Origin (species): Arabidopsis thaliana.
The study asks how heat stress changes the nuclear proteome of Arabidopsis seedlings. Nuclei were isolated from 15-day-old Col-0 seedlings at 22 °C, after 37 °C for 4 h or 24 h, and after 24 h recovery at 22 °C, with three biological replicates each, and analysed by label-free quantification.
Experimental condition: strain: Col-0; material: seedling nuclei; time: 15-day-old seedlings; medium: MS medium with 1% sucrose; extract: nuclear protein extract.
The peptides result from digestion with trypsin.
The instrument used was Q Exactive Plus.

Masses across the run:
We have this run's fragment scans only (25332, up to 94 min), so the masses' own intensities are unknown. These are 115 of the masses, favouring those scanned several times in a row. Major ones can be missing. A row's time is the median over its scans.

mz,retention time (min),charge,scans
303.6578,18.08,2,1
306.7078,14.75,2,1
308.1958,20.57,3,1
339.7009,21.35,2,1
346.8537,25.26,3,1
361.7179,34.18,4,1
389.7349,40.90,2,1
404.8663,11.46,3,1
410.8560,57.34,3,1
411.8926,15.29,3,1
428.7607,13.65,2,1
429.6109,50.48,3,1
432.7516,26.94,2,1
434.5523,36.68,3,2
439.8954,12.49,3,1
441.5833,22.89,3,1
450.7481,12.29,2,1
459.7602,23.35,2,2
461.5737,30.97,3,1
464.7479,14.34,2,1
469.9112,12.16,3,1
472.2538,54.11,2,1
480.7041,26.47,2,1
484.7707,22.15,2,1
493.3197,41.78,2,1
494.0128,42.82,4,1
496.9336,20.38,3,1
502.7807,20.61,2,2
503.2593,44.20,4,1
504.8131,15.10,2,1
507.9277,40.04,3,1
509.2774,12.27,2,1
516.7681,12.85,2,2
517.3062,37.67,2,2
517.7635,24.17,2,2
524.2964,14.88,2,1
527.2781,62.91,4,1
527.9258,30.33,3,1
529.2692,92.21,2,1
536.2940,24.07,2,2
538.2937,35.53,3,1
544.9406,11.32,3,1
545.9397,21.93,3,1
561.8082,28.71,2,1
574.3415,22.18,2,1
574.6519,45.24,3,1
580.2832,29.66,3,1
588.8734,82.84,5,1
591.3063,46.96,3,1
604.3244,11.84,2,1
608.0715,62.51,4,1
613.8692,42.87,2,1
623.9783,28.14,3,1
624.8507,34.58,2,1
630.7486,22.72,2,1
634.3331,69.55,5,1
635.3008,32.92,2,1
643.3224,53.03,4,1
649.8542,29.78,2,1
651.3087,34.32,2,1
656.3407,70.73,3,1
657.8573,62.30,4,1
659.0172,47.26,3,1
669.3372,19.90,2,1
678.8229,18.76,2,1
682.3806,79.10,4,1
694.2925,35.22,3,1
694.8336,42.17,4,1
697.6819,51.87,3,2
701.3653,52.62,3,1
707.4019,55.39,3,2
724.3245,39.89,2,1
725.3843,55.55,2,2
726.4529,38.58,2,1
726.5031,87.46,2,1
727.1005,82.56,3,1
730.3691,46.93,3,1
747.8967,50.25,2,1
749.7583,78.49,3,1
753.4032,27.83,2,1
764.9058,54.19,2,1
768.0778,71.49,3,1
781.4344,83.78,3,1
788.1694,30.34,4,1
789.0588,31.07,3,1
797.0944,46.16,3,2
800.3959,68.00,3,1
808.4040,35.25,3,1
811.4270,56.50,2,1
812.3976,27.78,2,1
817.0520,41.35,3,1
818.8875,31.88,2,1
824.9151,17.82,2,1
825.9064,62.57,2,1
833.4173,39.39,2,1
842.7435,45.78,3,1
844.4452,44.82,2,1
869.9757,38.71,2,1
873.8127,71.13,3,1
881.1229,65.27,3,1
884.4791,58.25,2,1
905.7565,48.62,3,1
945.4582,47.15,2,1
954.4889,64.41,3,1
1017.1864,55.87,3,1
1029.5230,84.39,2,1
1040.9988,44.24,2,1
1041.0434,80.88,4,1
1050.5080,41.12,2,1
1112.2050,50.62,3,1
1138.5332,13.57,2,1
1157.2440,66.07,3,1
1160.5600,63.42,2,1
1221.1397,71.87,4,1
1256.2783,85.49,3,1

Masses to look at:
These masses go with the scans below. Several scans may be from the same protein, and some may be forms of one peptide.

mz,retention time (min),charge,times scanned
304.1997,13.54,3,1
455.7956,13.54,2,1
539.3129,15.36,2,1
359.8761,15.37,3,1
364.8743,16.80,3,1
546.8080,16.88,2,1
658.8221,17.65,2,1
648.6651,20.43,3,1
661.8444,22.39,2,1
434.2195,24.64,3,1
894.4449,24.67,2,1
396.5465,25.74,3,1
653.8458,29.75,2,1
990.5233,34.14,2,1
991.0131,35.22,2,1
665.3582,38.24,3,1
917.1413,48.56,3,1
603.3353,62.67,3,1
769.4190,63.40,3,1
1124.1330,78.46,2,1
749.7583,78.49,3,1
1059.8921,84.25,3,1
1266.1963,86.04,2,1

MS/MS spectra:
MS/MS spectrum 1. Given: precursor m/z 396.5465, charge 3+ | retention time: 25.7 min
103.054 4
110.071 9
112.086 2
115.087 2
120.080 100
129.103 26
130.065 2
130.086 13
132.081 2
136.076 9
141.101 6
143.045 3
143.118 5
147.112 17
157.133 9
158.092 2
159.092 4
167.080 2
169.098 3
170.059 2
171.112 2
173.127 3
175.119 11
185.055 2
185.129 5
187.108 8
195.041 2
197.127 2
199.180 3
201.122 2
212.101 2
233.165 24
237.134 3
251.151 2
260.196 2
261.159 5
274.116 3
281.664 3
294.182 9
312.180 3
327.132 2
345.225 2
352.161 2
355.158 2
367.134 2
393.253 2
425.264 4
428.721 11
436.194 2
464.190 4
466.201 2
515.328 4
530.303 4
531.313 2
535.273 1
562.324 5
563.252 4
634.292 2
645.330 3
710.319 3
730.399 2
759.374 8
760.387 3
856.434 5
Best candidate: FLAPNDHVFK [0.99]
Protein: Probable pectate lyase 5 (At1g67750, Q9FXD8)
Peaks accounted for: 147.112 (y1) | 294.182 (y2) | 393.253 (y3) | 197.127 (y3^2+) | 530.303 (y4) | 645.330 (y5) | 759.374 (y6) | 856.434 (y7) | 428.721 (y7^2+) | 261.159 (b2) | 129.103 (y1-H2O) | 130.086 (y1-NH3) | 233.165 (a2) | 141.101 (AP-CO internal) | 157.133 (LA-CO internal) | 169.098 (AP internal) | 185.129 (LA internal) | 212.101 (PN internal) | 237.134 (HV internal) | 352.161 (DHV internal) | 367.134 (NDH internal) | 464.190 (PNDH internal) | 466.201 (NDHV internal) | 563.252 (PNDHV internal) | 710.319 (PNDHVF internal) | 110.071 (Imm-H) | 120.080 (Imm-F)

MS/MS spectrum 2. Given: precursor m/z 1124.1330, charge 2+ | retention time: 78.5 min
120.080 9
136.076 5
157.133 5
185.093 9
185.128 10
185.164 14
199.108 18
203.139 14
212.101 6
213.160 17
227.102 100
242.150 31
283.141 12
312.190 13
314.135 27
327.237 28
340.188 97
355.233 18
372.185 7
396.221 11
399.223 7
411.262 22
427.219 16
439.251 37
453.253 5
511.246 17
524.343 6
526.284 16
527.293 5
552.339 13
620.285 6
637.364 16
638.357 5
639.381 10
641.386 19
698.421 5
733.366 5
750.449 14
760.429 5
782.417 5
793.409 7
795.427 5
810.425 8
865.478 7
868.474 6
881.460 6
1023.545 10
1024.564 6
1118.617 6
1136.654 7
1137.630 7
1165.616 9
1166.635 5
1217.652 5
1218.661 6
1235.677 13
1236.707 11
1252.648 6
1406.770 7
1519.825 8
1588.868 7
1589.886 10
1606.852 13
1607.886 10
Best candidate: ALGLPNAIDGTLVGNLSPELVLA [0.99]
Protein: Thiamine thiazole synthase, chloroplastic (THI1, Q38814)
Peaks accounted for: 203.139 (y2) | 641.386 (y6) | 185.128 (b2) | 242.150 (b3) | 355.233 (b4) | 637.364 (b7) | 750.449 (b8) | 865.478 (b9) | 1023.545 (b11) | 1406.770 (b15) | 1519.825 (b16) | 1118.617 (b12-H2O) | 1218.661 (b13-NH3) | 1588.868 (b17-H2O) | 157.133 (a2) | 327.237 (a4) | 283.141 (PNA internal) | 314.135 (SPE internal) | 340.188 (PEL internal) | 372.185 (GNLS internal) | 396.221 (LPNA internal) | 427.219 (LSPE internal) | 439.251 (PELV internal) | 552.339 (PELVL internal)

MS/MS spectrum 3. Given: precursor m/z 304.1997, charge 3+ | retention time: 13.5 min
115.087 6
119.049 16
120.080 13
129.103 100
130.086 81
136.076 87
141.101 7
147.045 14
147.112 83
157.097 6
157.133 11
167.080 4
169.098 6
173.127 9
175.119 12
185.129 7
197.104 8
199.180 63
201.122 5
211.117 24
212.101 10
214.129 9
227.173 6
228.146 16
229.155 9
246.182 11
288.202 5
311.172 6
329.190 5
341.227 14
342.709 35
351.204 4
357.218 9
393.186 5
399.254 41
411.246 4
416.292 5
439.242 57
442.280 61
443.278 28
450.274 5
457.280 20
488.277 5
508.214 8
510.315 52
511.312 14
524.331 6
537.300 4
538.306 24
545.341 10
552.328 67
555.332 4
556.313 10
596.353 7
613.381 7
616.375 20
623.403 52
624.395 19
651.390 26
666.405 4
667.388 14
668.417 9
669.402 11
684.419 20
Best candidate: LLARPNVK [0.99]
Protein: Thiamine thiazole synthase, chloroplastic (THI1, Q38814)
Peaks accounted for: 147.112 (y1) | 246.182 (y2) | 457.280 (y4) | 613.381 (y5) | 684.419 (y6) | 342.709 (y6^2+) | 399.254 (y7^2+) | 227.173 (b2) | 129.103 (y1-H2O) | 130.086 (y1-NH3) | 229.155 (y2-NH3) | 596.353 (y5-NH3) | 667.388 (y6-NH3) | 199.180 (a2) | 311.172 (PNV internal) | 439.242 (ARPN internal)

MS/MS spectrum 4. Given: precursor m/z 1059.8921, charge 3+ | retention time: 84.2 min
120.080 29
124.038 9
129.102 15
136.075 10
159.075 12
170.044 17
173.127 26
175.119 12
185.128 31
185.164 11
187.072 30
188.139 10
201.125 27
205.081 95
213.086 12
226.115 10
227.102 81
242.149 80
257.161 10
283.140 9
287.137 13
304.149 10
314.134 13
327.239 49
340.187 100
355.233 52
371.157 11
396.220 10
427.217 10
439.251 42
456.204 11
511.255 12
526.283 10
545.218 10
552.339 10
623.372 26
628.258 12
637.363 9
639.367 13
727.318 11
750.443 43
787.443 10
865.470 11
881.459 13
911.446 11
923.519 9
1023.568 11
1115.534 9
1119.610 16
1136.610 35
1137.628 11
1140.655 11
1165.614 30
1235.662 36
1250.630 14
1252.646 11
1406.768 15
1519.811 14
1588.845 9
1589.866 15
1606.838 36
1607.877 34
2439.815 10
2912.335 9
Compared with scan 2, the neutral mass is about 930.40 Da heavier. The peaks in common include scan 2's b2, b3, b4, b7, b8, b9 and b15.
Best candidate: ALGLPNAIDGTLVGNLSPELVLAAADSAETVDA [0.90]
Protein: Thiamine thiazole synthase, chloroplastic (THI1, Q38814)
Peaks accounted for: 205.081 (y2) | 304.149 (y3) | 185.128 (b2) | 242.149 (b3) | 355.233 (b4) | 637.363 (b7) | 750.443 (b8) | 865.470 (b9) | 1136.610 (b12) | 1406.768 (b15) | 187.072 (y2-H2O) | 1115.534 (y12-H2O) | 1119.610 (b12-NH3) | 1588.845 (b17-H2O) | 1589.866 (b17-NH3) | 327.239 (a4) | 283.140 (PNA internal) | 314.134 (SPE internal) | 340.187 (PEL internal) | 396.220 (LPNA internal) | 427.217 (LSPE internal) | 439.251 (PELV internal) | 552.339 (PELVL internal) | 623.372 (PELVLA internal)

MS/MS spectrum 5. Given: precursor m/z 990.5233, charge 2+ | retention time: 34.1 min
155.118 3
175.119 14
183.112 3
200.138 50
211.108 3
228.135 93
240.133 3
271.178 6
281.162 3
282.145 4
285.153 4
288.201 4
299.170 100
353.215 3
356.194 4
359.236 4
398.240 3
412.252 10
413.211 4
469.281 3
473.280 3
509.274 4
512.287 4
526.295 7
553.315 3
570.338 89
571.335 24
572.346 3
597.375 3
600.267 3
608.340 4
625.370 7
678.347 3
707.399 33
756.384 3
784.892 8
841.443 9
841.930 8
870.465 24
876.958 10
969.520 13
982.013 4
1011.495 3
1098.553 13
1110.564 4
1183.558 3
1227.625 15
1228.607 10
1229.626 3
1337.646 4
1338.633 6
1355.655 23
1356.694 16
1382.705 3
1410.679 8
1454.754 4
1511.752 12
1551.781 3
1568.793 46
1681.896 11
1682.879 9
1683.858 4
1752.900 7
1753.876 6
Best candidate: NIAIGGVQEEVYHPNALR [0.99]
Protein: Aquaporin TIP1-2 (TIP1-2, Q41963)
Peaks accounted for: 175.119 (y1) | 288.201 (y2) | 359.236 (y3) | 473.280 (y4) | 570.338 (y5) | 707.399 (y6) | 870.465 (y7) | 969.520 (y8) | 1098.553 (y9) | 1227.625 (y10) | 1355.655 (y11) | 678.347 (y11^2+) | 1454.754 (y12) | 1511.752 (y13) | 756.384 (y13^2+) | 1568.793 (y14) | 784.892 (y14^2+) | 1681.896 (y15) | 841.443 (y15^2+) | 1752.900 (y16) | 876.958 (y16^2+) | 228.135 (b2) | 299.170 (b3) | 412.252 (b4) | 469.281 (b5) | 526.295 (b6) | 625.370 (b7) | 1011.495 (b10) | 1110.564 (b11) | 1410.679 (b13) | 553.315 (y5-NH3) | 1337.646 (y11-H2O) | 1338.633 (y11-NH3) | 1551.781 (y14-NH3) | 211.108 (b2-NH3) | 281.162 (b3-H2O) | 282.145 (b3-NH3) | 509.274 (b6-NH3) | 608.340 (b7-NH3) | 200.138 (a2) | 271.178 (a3) | 597.375 (a7) | 1382.705 (a13) | 982.013 (precursor-NH3^2+) | 285.153 (GVQ internal)

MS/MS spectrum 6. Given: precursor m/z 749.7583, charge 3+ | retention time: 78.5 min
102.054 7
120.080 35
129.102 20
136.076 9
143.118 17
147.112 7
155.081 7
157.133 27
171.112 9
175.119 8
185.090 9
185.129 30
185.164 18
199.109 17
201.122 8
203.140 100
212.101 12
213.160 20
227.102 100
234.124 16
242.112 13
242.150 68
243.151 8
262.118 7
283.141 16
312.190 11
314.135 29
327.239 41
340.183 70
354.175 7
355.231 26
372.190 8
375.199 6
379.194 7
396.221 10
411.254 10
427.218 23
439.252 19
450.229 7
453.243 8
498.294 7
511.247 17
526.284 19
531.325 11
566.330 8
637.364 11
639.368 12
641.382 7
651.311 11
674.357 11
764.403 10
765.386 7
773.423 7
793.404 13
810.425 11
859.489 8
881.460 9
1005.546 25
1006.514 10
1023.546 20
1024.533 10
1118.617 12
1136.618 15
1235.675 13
Same neutral mass as scan 2, in a different charge state and at about the same time. Recurring here: scan 2's b2, b3, b4, b7, b11, y2 and y6.
Best candidate: ALGLPNAIDGTLVGNLSPELVLA [0.90]
Protein: Thiamine thiazole synthase, chloroplastic (THI1, Q38814)
Peaks accounted for: 203.140 (y2) | 641.382 (y6) | 185.129 (b2) | 242.150 (b3) | 355.231 (b4) | 566.330 (b6) | 637.364 (b7) | 1023.546 (b11) | 1136.618 (b12) | 1235.675 (b13) | 1005.546 (b11-H2O) | 1006.514 (b11-NH3) | 1118.617 (b12-H2O) | 157.133 (a2) | 327.239 (a4) | 283.141 (PNA internal) | 314.135 (SPE internal) | 340.183 (PEL internal) | 396.221 (LPNA internal) | 427.218 (LSPE internal) | 439.252 (PELV internal) | 511.247 (PNAID internal) | 102.054 (Imm-E)

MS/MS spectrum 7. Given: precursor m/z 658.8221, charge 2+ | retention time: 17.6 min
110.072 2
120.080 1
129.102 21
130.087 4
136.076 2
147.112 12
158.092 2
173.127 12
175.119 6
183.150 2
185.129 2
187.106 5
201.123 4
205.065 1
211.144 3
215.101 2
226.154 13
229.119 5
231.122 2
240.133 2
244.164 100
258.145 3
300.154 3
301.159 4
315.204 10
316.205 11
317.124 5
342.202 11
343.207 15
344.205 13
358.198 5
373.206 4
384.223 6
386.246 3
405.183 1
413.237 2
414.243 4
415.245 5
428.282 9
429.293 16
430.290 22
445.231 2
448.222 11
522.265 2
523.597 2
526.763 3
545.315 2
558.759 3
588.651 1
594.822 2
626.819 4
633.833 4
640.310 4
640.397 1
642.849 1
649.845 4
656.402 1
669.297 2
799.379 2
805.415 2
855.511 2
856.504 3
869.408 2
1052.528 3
Best candidate: SIGM(ox)IDHVPGM(ox)K [0.90]
Protein: Thiamine thiazole synthase, chloroplastic (THI1, Q38814)
Peaks accounted for: 147.112 (y1) | 448.222 (y4) | 799.379 (y7) | 558.759 (y10^2+) | 201.123 (b2) | 258.145 (b3) | 405.183 (b4) | 869.408 (b8) | 129.102 (y1-H2O) | 130.087 (y1-NH3) | 384.223 (y4-CH4SO) | 526.763 (y10-CH4SO^2+) | 240.133 (b3-H2O) | 805.415 (b8-CH4SO) | 173.127 (a2) | 626.819 (precursor-CH4SO^2+) | 110.072 (Imm-H)

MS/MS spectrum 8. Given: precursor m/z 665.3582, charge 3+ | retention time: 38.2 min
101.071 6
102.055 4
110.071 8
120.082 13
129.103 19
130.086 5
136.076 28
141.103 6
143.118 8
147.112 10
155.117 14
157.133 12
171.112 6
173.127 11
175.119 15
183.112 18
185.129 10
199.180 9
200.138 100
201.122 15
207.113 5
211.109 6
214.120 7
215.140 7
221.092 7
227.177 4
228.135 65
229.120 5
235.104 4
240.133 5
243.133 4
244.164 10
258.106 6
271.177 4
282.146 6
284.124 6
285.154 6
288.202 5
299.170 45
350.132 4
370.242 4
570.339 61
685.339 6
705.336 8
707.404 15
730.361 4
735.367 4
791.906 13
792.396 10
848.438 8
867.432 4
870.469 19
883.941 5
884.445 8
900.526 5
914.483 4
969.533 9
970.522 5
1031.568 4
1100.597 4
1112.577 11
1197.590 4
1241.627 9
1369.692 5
Relative to scan 5, this peptide measures about 14.02 Da heavier. The peaks in common include that scan's b2, b3, y1, y2, y5, y6, y7 and y8. Shifted by that mass, divided by the ion's charge: that scan's y9 to 1112.577, y10 to 1241.627, y11 to 1369.692, y14^2+ to 791.906, y15^2+ to 848.438.
Best candidate: NIAIGGVQEE(me)VYHPNALR [0.80] / NIAIGGVQE(me)EVYHPNALR [0.10]
Protein: Aquaporin TIP1-2 (TIP1-2, Q41963)
Peaks accounted for, assuming the first: 175.119 (y1) | 288.202 (y2) | 570.339 (y5) | 707.404 (y6) | 870.469 (y7) | 969.533 (y8) | 1112.577 (y9) | 1241.627 (y10) | 1369.692 (y11) | 685.339 (y11^2+) | 791.906 (y14^2+) | 848.438 (y15^2+) | 228.135 (b2) | 299.170 (b3) | 211.109 (b2-NH3) | 282.146 (b3-NH3) | 200.138 (a2) | 271.177 (a3) | 143.118 (IG-CO internal) | 157.133 (IA-CO internal) | 171.112 (IG internal) | 185.129 (IA internal) | 214.120 (GGV internal) | 215.140 (E(me)V-CO internal) | 243.133 (E(me)V internal) | 285.154 (GVQ internal) | 101.071 (Imm-Q) | 102.055 (Imm-E) | 110.071 (Imm-H) | 136.076 (Imm-Y)

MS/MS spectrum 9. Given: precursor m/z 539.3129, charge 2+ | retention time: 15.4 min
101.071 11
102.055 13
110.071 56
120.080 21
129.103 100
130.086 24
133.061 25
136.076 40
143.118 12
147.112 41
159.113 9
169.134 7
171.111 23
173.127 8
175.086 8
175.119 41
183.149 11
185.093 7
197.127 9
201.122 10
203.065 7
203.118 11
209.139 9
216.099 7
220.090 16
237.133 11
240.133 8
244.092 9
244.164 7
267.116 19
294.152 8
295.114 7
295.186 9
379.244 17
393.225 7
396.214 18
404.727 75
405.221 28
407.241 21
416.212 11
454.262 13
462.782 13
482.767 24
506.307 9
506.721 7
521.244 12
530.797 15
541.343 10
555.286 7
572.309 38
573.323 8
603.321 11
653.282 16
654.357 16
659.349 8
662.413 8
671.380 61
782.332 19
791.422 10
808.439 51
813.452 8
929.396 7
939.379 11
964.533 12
Best candidate: IGVHVRPVSN [0.99]
Protein: PYK10-binding protein 2 (PBP2, O04313)
Peaks accounted for: 133.061 (y1) | 220.090 (y2) | 416.212 (y4) | 572.309 (y5) | 671.380 (y6) | 808.439 (y7) | 404.727 (y7^2+) | 454.262 (y8^2+) | 964.533 (y9) | 482.767 (y9^2+) | 171.111 (b2) | 407.241 (b4) | 506.307 (b5) | 662.413 (b6) | 203.065 (y2-NH3) | 555.286 (y5-NH3) | 654.357 (y6-NH3) | 791.422 (y7-NH3) | 396.214 (y7-NH3^2+) | 143.118 (a2) | 379.244 (a4) | 530.797 (precursor-NH3^2+) | 169.134 (PV-CO internal) | 197.127 (PV internal) | 209.139 (VH-CO internal) | 237.133 (VH internal) | 393.225 (GVHV internal) | 110.071 (Imm-H)

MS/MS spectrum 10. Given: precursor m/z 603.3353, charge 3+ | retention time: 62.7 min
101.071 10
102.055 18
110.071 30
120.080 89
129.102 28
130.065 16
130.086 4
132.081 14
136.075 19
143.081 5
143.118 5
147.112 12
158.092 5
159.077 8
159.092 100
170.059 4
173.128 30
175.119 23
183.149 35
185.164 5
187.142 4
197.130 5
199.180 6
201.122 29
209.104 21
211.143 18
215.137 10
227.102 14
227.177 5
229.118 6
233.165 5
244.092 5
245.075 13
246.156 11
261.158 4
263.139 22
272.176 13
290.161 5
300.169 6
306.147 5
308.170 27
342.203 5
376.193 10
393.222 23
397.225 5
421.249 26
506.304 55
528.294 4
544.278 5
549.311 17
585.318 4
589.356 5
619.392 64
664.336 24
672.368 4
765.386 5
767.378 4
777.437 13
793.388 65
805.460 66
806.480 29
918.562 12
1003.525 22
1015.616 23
Best candidate: HAVIQDEPLWIIFAR [0.99]
Protein: Probable pectate lyase 5 (At1g67750, Q9FXD8)
Peaks accounted for: 175.119 (y1) | 246.156 (y2) | 393.222 (y3) | 506.304 (y4) | 619.392 (y5) | 805.460 (y6) | 918.562 (y7) | 1015.616 (y8) | 209.104 (b2) | 308.170 (b3) | 421.249 (b4) | 549.311 (b5) | 664.336 (b6) | 793.388 (b7) | 1003.525 (b9) | 158.092 (y1-NH3) | 376.193 (y3-NH3) | 290.161 (b3-H2O) | 765.386 (a7) | 183.149 (PL-CO internal) | 199.180 (II-CO internal) | 211.143 (PL internal) | 227.102 (EP internal) | 227.177 (II internal) | 233.165 (IF-CO internal) | 244.092 (QD internal) | 245.075 (DE internal) | 261.158 (IF internal) | 272.176 (LW-CO internal) | 300.169 (LW internal) | 397.225 (PLW internal) | 101.071 (Imm-Q) | 102.055 (Imm-E) | 110.071 (Imm-H) | 120.080 (Imm-F) | 159.092 (Imm-W)

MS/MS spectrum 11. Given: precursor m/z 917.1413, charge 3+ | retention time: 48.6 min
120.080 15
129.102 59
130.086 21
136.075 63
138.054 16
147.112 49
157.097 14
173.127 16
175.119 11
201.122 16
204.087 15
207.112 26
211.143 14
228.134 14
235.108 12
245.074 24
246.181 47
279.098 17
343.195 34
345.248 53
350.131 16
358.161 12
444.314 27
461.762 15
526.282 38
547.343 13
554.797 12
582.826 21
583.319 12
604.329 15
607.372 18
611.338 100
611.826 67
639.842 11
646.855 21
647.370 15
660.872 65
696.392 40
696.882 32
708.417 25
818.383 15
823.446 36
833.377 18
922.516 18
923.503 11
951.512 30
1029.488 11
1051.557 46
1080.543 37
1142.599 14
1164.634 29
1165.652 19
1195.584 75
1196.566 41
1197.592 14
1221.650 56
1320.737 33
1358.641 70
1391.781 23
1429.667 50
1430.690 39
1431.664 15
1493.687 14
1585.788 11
Best candidate: KPAHLFLDEIGVAYDEQDTYVVVK [0.99]
Protein: Thiamine thiazole synthase, chloroplastic (THI1, Q38814)
Peaks accounted for: 147.112 (y1) | 246.181 (y2) | 345.248 (y3) | 173.127 (y3^2+) | 444.314 (y4) | 607.372 (y5) | 708.417 (y6) | 823.446 (y7) | 951.512 (y8) | 1080.543 (y9) | 1195.584 (y10) | 1358.641 (y11) | 1429.667 (y12) | 1585.788 (y14) | 547.343 (b5) | 922.516 (b8) | 461.762 (b8^2+) | 1051.557 (b9) | 526.282 (b9^2+) | 1164.634 (b10) | 582.826 (b10^2+) | 1221.650 (b11) | 611.338 (b11^2+) | 1320.737 (b12) | 660.872 (b12^2+) | 1391.781 (b13) | 696.392 (b13^2+) | 129.102 (y1-H2O) | 130.086 (y1-NH3) | 157.097 (GV internal) | 207.112 (AY-CO internal) | 228.134 (GVA internal) | 235.108 (AY internal) | 245.074 (DE internal) | 279.098 (YD internal) | 350.131 (AYD internal) | 358.161 (LDE internal) | 120.080 (Imm-F) | 136.075 (Imm-Y)

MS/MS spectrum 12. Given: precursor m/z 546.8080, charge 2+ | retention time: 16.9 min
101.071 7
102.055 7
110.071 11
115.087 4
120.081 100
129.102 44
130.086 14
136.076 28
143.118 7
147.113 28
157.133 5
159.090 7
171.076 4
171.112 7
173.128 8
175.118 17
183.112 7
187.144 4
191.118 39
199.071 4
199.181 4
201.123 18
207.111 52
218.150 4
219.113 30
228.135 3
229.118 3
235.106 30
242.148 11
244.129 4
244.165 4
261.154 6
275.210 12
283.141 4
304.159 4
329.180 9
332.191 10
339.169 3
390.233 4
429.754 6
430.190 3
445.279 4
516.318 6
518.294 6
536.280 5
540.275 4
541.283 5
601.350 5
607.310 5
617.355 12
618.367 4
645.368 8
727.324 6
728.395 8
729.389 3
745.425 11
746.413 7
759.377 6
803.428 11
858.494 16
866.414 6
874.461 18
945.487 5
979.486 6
Best candidate: SFLQVQDKK [0.99]
Protein: PYK10-binding protein 2 (PBP2, O04313)
Peaks accounted for: 147.113 (y1) | 275.210 (y2) | 390.233 (y3) | 518.294 (y4) | 617.355 (y5) | 745.425 (y6) | 858.494 (y7) | 429.754 (y7^2+) | 235.106 (b2) | 129.102 (y1-H2O) | 130.086 (y1-NH3) | 728.395 (y6-NH3) | 207.111 (a2) | 228.135 (QV internal) | 242.148 (LQ internal) | 244.129 (DK internal) | 101.071 (Imm-Q) | 120.081 (Imm-F)

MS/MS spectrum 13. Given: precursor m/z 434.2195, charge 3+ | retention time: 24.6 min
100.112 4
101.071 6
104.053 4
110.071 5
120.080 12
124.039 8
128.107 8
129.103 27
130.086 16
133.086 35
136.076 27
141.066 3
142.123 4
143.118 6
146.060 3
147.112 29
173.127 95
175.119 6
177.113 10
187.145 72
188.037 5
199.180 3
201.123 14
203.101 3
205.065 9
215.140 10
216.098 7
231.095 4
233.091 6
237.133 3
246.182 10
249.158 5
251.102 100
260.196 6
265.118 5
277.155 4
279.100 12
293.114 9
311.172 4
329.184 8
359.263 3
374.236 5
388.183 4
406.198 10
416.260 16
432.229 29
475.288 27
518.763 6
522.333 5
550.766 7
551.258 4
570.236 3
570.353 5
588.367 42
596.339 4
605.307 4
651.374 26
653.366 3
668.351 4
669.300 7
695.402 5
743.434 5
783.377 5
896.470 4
Against scan 7, the neutral mass is about 15.99 Da lighter. Shared peaks include scan 7's b2 and y1. Moved by the same mass, divided by the ion's charge: that scan's y4 to 432.229, y7 to 783.377, y10^2+ to 550.766.
Best candidate: SIGM(ox)IDHVPGMK [0.99]
Protein: Thiamine thiazole synthase, chloroplastic (THI1, Q38814)
Peaks accounted for: 147.112 (y1) | 432.229 (y4) | 668.351 (y6) | 783.377 (y7) | 896.470 (y8) | 550.766 (y10^2+) | 201.123 (b2) | 129.103 (y1-H2O) | 130.086 (y1-NH3) | 518.763 (y10-CH4SO^2+) | 173.127 (a2) | 104.053 (Imm-M) | 110.071 (Imm-H)

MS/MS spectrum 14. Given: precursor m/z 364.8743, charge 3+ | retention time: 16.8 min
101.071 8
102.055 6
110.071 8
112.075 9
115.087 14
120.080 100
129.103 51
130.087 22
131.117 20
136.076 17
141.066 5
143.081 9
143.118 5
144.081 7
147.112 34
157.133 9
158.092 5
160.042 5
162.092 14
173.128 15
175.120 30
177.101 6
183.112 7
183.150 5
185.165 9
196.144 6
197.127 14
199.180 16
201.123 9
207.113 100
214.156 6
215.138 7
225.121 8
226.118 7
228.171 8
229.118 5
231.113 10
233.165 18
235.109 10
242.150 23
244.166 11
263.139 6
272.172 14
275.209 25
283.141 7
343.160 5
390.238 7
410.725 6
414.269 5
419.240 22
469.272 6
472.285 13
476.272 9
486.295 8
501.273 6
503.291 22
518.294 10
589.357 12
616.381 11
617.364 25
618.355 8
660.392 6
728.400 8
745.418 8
Same neutral mass as scan 12, at another charge and at about the same time. Recurring here: scan 12's b2, y1, y2, y3, y4, y5 and y6.
Best candidate: SFLQVQDKK [0.99]
Protein: PYK10-binding protein 2 (PBP2, O04313)
Peaks accounted for: 147.112 (y1) | 275.209 (y2) | 390.238 (y3) | 518.294 (y4) | 617.364 (y5) | 745.418 (y6) | 503.291 (y8^2+) | 235.109 (b2) | 129.103 (y1-H2O) | 130.087 (y1-NH3) | 501.273 (y4-NH3) | 728.400 (y6-NH3) | 207.113 (a2) | 214.156 (LQ-CO internal) | 242.150 (LQ internal) | 343.160 (VQD internal) | 101.071 (Imm-Q) | 120.080 (Imm-F)

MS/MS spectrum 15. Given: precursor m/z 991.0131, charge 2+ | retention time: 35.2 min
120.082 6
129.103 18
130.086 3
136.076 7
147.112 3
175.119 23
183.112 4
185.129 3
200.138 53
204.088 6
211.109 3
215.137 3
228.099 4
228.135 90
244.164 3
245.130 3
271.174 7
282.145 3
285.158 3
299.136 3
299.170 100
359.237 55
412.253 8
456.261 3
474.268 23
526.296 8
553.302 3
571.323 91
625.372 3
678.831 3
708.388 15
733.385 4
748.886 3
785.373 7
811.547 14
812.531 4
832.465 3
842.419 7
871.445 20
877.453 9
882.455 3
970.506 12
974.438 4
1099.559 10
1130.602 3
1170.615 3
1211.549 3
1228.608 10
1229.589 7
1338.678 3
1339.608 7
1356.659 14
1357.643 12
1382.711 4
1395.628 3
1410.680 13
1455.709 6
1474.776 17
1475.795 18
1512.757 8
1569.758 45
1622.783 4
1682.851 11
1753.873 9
Compared with scan 5, the neutral mass is about 0.98 Da heavier. Recurring here: that scan's b2, b3, b4, b6, b7, b13, y1 and y3. Moved by the same mass: scan 5's y4 to 474.268, y5 to 571.323, y6 to 708.388, y7 to 871.445, y8 to 970.506.
Best candidate: NIAIGGVQEEVYHPN(deam)ALR [0.99]
Protein: Aquaporin TIP1-2 (TIP1-2, Q41963)
Peaks accounted for: 175.119 (y1) | 359.237 (y3) | 474.268 (y4) | 571.323 (y5) | 708.388 (y6) | 871.445 (y7) | 970.506 (y8) | 1099.559 (y9) | 1228.608 (y10) | 1356.659 (y11) | 678.831 (y11^2+) | 1455.709 (y12) | 1512.757 (y13) | 1569.758 (y14) | 785.373 (y14^2+) | 1682.851 (y15) | 1753.873 (y16) | 877.453 (y16^2+) | 228.135 (b2) | 299.170 (b3) | 412.253 (b4) | 526.296 (b6) | 625.372 (b7) | 882.455 (b9) | 1410.680 (b13) | 1622.783 (b15) | 1211.549 (y10-NH3) | 1339.608 (y11-NH3) | 211.109 (b2-NH3) | 282.145 (b3-NH3) | 200.138 (a2) | 271.174 (a3) | 1382.711 (a13) | 185.129 (IA internal) | 285.158 (GVQ internal) | 136.076 (Imm-Y)

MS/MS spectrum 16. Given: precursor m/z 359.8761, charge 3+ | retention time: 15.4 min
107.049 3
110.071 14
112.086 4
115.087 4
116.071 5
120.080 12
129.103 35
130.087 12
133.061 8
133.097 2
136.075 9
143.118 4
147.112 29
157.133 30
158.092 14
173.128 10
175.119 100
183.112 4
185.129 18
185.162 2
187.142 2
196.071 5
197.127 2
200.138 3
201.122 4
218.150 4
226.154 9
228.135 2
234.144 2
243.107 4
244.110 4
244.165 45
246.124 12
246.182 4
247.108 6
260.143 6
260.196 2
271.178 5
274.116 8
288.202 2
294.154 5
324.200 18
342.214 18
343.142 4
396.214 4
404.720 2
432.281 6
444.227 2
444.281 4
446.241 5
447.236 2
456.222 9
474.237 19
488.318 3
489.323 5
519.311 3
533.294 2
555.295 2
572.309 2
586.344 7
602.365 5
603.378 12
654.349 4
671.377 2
The same neutral mass as scan 9, in a different charge state and at about the same time. Recurring here: that scan's y1, y5, y6 and y7^2+.
Best candidate: IGVHVRPVSN [0.90]
Protein: PYK10-binding protein 2 (PBP2, O04313)
Peaks accounted for: 133.061 (y1) | 572.309 (y5) | 671.377 (y6) | 404.720 (y7^2+) | 555.295 (y5-NH3) | 654.349 (y6-NH3) | 396.214 (y7-NH3^2+) | 143.118 (a2) | 110.071 (Imm-H) | 112.086 (Imm-R-NH3)

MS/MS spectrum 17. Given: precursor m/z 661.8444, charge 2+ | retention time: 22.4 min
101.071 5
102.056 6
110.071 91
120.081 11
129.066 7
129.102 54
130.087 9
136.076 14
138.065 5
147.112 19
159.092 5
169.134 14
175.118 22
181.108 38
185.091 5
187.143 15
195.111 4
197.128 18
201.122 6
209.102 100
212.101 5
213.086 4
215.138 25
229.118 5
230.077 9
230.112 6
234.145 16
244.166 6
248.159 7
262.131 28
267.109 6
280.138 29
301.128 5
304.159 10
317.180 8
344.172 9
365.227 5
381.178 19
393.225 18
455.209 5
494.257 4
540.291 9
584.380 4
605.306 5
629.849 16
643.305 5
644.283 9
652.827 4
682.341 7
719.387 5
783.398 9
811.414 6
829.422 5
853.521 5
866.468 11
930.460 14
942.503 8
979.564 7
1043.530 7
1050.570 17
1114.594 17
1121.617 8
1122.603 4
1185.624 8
Best candidate: HAALFTSTIM(ox)SK [0.99]
Protein: Thiamine thiazole synthase, chloroplastic (THI1, Q38814)
Peaks accounted for: 147.112 (y1) | 234.145 (y2) | 381.178 (y3) | 494.257 (y4) | 682.341 (y6) | 783.398 (y7) | 930.460 (y8) | 1043.530 (y9) | 1114.594 (y10) | 1185.624 (y11) | 209.102 (b2) | 280.138 (b3) | 393.225 (b4) | 540.291 (b5) | 829.422 (b8) | 942.503 (b9) | 129.102 (y1-H2O) | 130.087 (y1-NH3) | 317.180 (y3-CH4SO) | 719.387 (y7-CH4SO) | 1121.617 (y11-CH4SO) | 262.131 (b3-H2O) | 811.414 (b8-H2O) | 181.108 (a2) | 365.227 (a4) | 652.827 (precursor-H2O^2+) | 187.143 (TI-CO internal) | 197.128 (TI-H2O internal) | 215.138 (TI internal) | 110.071 (Imm-H) | 120.081 (Imm-F)

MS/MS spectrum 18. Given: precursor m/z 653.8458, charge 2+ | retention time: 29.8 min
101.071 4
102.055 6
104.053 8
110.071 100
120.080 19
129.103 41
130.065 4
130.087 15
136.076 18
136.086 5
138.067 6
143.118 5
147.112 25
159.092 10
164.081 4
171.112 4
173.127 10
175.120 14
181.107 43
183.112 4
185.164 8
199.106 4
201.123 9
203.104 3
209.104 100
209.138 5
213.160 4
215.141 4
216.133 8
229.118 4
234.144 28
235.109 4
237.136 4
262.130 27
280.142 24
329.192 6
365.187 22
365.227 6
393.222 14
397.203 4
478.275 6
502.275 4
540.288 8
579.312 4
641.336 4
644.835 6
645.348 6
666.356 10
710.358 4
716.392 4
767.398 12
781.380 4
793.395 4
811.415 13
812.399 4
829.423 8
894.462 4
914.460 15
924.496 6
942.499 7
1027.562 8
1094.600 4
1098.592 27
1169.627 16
Against scan 17, the neutral mass is about 16.00 Da lighter. Shared peaks include scan 17's b2, b3, b4, b5, b8, b9, y1 and y2. Moved by the same mass: scan 17's y3 to 365.187, y6 to 666.356, y7 to 767.398, y8 to 914.460, y10 to 1098.592.
Best candidate: HAALFTSTIMSK [0.99]
Protein: Thiamine thiazole synthase, chloroplastic (THI1, Q38814)
Peaks accounted for: 147.112 (y1) | 234.144 (y2) | 365.187 (y3) | 478.275 (y4) | 579.312 (y5) | 666.356 (y6) | 767.398 (y7) | 914.460 (y8) | 1027.562 (y9) | 1098.592 (y10) | 1169.627 (y11) | 209.104 (b2) | 280.142 (b3) | 393.222 (b4) | 540.288 (b5) | 641.336 (b6) | 829.423 (b8) | 942.499 (b9) | 129.103 (y1-H2O) | 130.087 (y1-NH3) | 216.133 (y2-H2O) | 262.130 (b3-H2O) | 710.358 (b7-H2O) | 811.415 (b8-H2O) | 924.496 (b9-H2O) | 181.107 (a2) | 644.835 (precursor-H2O^2+) | 215.141 (TI internal) | 104.053 (Imm-M) | 110.071 (Imm-H) | 120.080 (Imm-F)

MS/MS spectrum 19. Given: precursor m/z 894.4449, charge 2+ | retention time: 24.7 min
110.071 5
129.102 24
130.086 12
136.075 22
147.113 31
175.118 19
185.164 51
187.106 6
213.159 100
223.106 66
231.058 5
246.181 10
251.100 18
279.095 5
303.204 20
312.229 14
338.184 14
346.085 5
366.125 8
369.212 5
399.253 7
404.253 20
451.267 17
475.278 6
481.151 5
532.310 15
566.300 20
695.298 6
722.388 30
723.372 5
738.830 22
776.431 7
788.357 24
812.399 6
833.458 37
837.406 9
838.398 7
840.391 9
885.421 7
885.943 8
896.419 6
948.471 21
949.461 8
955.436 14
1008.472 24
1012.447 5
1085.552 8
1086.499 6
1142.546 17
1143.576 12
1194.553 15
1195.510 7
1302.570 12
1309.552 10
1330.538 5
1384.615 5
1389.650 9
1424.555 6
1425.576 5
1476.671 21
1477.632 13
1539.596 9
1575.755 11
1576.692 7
Best candidate: IVVSSC(cam)GHDGPFGATGVK [0.99]
Protein: Thiamine thiazole synthase, chloroplastic (THI1, Q38814)
Peaks accounted for: 147.113 (y1) | 246.181 (y2) | 303.204 (y3) | 404.253 (y4) | 475.278 (y5) | 532.310 (y6) | 776.431 (y8) | 833.458 (y9) | 948.471 (y10) | 1085.552 (y11) | 1142.546 (y12) | 1302.570 (y13) | 1476.671 (y15) | 738.830 (y15^2+) | 788.357 (y16^2+) | 213.159 (b2) | 312.229 (b3) | 399.253 (b4) | 840.391 (b8) | 955.436 (b9) | 1012.447 (b10) | 1384.615 (b14) | 129.102 (y1-H2O) | 130.086 (y1-NH3) | 812.399 (b17-H2O^2+) | 185.164 (a2) | 885.421 (precursor-H2O^2+) | 885.943 (precursor-NH3^2+) | 187.106 (VS internal) | 110.071 (Imm-H)

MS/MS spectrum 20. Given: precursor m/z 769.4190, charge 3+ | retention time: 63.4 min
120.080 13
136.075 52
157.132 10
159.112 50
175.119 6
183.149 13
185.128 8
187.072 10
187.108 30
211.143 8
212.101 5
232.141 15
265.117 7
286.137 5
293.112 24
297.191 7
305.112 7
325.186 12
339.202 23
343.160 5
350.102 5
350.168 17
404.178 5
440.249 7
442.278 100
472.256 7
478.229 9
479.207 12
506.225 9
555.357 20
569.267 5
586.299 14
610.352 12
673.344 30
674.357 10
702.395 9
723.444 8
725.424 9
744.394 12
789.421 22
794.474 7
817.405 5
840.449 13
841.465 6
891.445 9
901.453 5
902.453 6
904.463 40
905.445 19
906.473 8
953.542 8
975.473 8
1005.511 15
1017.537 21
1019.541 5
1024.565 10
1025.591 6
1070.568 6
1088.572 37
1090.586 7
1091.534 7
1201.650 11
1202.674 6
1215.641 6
Best candidate: none found
Several fragments fit a peptide of similar m/z: GEVGYPGGIFNPLNFAPTQEAK/3 at m/z 769.39, with 187.072 (b2) | 286.137 (b3) | 343.160 (b4) | 506.225 (b5) | 744.394 (y7) | 1215.641 (y11)

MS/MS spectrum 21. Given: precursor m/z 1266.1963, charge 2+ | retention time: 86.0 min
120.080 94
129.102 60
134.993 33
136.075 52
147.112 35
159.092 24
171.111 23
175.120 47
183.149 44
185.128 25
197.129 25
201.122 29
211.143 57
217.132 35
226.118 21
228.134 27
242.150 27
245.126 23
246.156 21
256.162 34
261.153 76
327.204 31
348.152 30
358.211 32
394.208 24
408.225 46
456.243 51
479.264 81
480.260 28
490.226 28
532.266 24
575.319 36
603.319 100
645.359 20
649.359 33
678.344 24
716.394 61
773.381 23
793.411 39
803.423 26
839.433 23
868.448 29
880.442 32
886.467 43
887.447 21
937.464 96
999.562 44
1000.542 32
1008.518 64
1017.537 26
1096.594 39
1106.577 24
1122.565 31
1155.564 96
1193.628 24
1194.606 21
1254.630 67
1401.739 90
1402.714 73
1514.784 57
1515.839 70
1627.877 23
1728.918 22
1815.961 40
Best candidate: AALAEFISTLIFVFAGSGSGIAFNK [0.90]
Protein: Aquaporin TIP1-2 (TIP1-2, Q41963)
Peaks accounted for: 147.112 (y1) | 261.153 (y2) | 408.225 (y3) | 479.264 (y4) | 649.359 (y6) | 793.411 (y8) | 880.442 (y9) | 937.464 (y10) | 1008.518 (y11) | 1155.564 (y12) | 1254.630 (y13) | 1401.739 (y14) | 1514.784 (y15) | 1627.877 (y16) | 1728.918 (y17) | 1815.961 (y18) | 256.162 (b3) | 327.204 (b4) | 456.243 (b5) | 603.319 (b6) | 716.394 (b7) | 803.423 (b8) | 1017.537 (b10) | 129.102 (y1-H2O) | 575.319 (y5-NH3) | 886.467 (b9-H2O) | 999.562 (b10-H2O) | 171.111 (GI internal) | 185.128 (AL internal) | 201.122 (IS internal) | 242.150 (GIA internal) | 348.152 (AEF internal) | 394.208 (FVF internal) | 120.080 (Imm-F)

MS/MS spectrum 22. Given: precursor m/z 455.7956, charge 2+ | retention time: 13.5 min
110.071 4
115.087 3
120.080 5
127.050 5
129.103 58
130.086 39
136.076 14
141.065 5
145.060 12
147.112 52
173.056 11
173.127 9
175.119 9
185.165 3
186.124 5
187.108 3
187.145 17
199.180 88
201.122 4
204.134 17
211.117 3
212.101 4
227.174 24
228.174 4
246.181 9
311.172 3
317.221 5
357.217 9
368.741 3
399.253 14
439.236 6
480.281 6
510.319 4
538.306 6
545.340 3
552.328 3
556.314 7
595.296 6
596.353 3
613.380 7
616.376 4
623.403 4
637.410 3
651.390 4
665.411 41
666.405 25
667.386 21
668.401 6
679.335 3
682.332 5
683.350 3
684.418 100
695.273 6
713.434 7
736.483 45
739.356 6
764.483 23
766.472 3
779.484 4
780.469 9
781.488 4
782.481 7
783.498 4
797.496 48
The same neutral mass as scan 3, in a different charge state and at about the same time. The peaks in common include that scan's b2, y1, y2, y5, y6 and y7^2+.
Best candidate: LLARPNVK [0.99]
Protein: Thiamine thiazole synthase, chloroplastic (THI1, Q38814)
Peaks accounted for: 147.112 (y1) | 246.181 (y2) | 613.380 (y5) | 684.418 (y6) | 797.496 (y7) | 399.253 (y7^2+) | 227.174 (b2) | 665.411 (b6) | 764.483 (b7) | 129.103 (y1-H2O) | 130.086 (y1-NH3) | 596.353 (y5-NH3) | 667.386 (y6-NH3) | 780.469 (y7-NH3) | 199.180 (a2) | 637.410 (a6) | 736.483 (a7) | 212.101 (PN internal) | 311.172 (PNV internal)

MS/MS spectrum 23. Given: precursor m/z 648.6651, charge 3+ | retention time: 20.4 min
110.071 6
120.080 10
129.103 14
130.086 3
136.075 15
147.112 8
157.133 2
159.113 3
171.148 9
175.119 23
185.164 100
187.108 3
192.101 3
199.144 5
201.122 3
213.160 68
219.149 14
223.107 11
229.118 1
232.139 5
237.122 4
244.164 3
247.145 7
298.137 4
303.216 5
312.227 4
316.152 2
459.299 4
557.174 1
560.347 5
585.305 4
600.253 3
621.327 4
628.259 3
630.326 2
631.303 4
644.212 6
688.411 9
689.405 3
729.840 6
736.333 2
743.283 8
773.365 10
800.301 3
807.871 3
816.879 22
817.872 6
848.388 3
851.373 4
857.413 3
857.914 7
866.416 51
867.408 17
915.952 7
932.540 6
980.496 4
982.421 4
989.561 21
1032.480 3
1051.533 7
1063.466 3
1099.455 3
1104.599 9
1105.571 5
Against scan 19, this peptide measures about 156.10 Da heavier. The peaks in common include that scan's b2 and b3. Shifted by that mass: that scan's y1 to 303.216 (y2 here), y3 to 459.299 (y4 here), y4 to 560.347 (y5 here), y6 to 688.411 (y7 here), y8 to 932.540 (y9 here).
Best candidate: IVVSSC(cam)GHDGPFGATGVKR [0.99]
Protein: Thiamine thiazole synthase, chloroplastic (THI1, Q38814)
Peaks accounted for: 175.119 (y1) | 303.216 (y2) | 459.299 (y4) | 560.347 (y5) | 688.411 (y7) | 932.540 (y9) | 989.561 (y10) | 1104.599 (y11) | 621.327 (y12^2+) | 729.840 (y14^2+) | 773.365 (y15^2+) | 816.879 (y16^2+) | 866.416 (y17^2+) | 915.952 (y18^2+) | 213.160 (b2) | 312.227 (b3) | 807.871 (y16-H2O^2+) | 857.413 (y17-H2O^2+) | 857.914 (y17-NH3^2+) | 185.164 (a2) | 159.113 (VS-CO internal) | 171.148 (VV-CO internal) | 187.108 (VS internal) | 199.144 (VV internal) | 110.071 (Imm-H) | 120.080 (Imm-F)

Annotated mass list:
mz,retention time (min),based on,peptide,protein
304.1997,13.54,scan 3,LLARPNVK,THI1
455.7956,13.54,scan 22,LLARPNVK,THI1
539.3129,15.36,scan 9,IGVHVRPVSN,PBP2
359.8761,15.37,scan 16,IGVHVRPVSN,PBP2
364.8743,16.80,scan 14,SFLQVQDKK,PBP2
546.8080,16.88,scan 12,SFLQVQDKK,PBP2
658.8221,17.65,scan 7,SIGM(ox)IDHVPGM(ox)K,THI1
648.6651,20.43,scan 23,IVVSSC(cam)GHDGPFGATGVKR,THI1
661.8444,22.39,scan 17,HAALFTSTIM(ox)SK,THI1
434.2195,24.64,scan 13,SIGM(ox)IDHVPGMK,THI1
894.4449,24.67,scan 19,IVVSSC(cam)GHDGPFGATGVK,THI1
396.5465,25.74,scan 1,FLAPNDHVFK,At1g67750
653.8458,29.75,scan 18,HAALFTSTIMSK,THI1
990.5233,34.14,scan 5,NIAIGGVQEEVYHPNALR,TIP1-2
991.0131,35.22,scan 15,NIAIGGVQEEVYHPN(deam)ALR,TIP1-2
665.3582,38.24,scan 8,NIAIGGVQEE(me)VYHPNALR (site uncertain),TIP1-2
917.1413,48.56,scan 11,KPAHLFLDEIGVAYDEQDTYVVVK,THI1
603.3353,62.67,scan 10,HAVIQDEPLWIIFAR,At1g67750
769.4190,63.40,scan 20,unknown,-
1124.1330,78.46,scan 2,ALGLPNAIDGTLVGNLSPELVLA,THI1
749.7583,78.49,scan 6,ALGLPNAIDGTLVGNLSPELVLA,THI1
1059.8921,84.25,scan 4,ALGLPNAIDGTLVGNLSPELVLAAADSAETVDA,THI1
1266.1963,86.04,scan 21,AALAEFISTLIFVFAGSGSGIAFNK,TIP1-2

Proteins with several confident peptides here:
- Scans 1 and 10: 2 peptides of Probable pectate lyase 5 (At1g67750, Q9FXD8). These scans cover residues 119-133 and 325-334 of its 408 residues.
- Scans 2, 3, 4, 6, 7, 11, 13, 17, 18, 19, 22 and 23: 8 peptides of Thiamine thiazole synthase, chloroplastic (THI1, Q38814). These scans cover residues 137-180, 226-244, 247-258 and 317-349 of its 349 residues.
- Scans 5, 8, 15 and 21: 2 peptides of Aquaporin TIP1-2 (TIP1-2, Q41963). These scans cover residues 5-47 of its 253 residues.
- Scans 9, 12, 14 and 16: 2 peptides of PYK10-binding protein 2 (PBP2, O04313). These scans cover residues 113-121 and 287-296 of its 296 residues.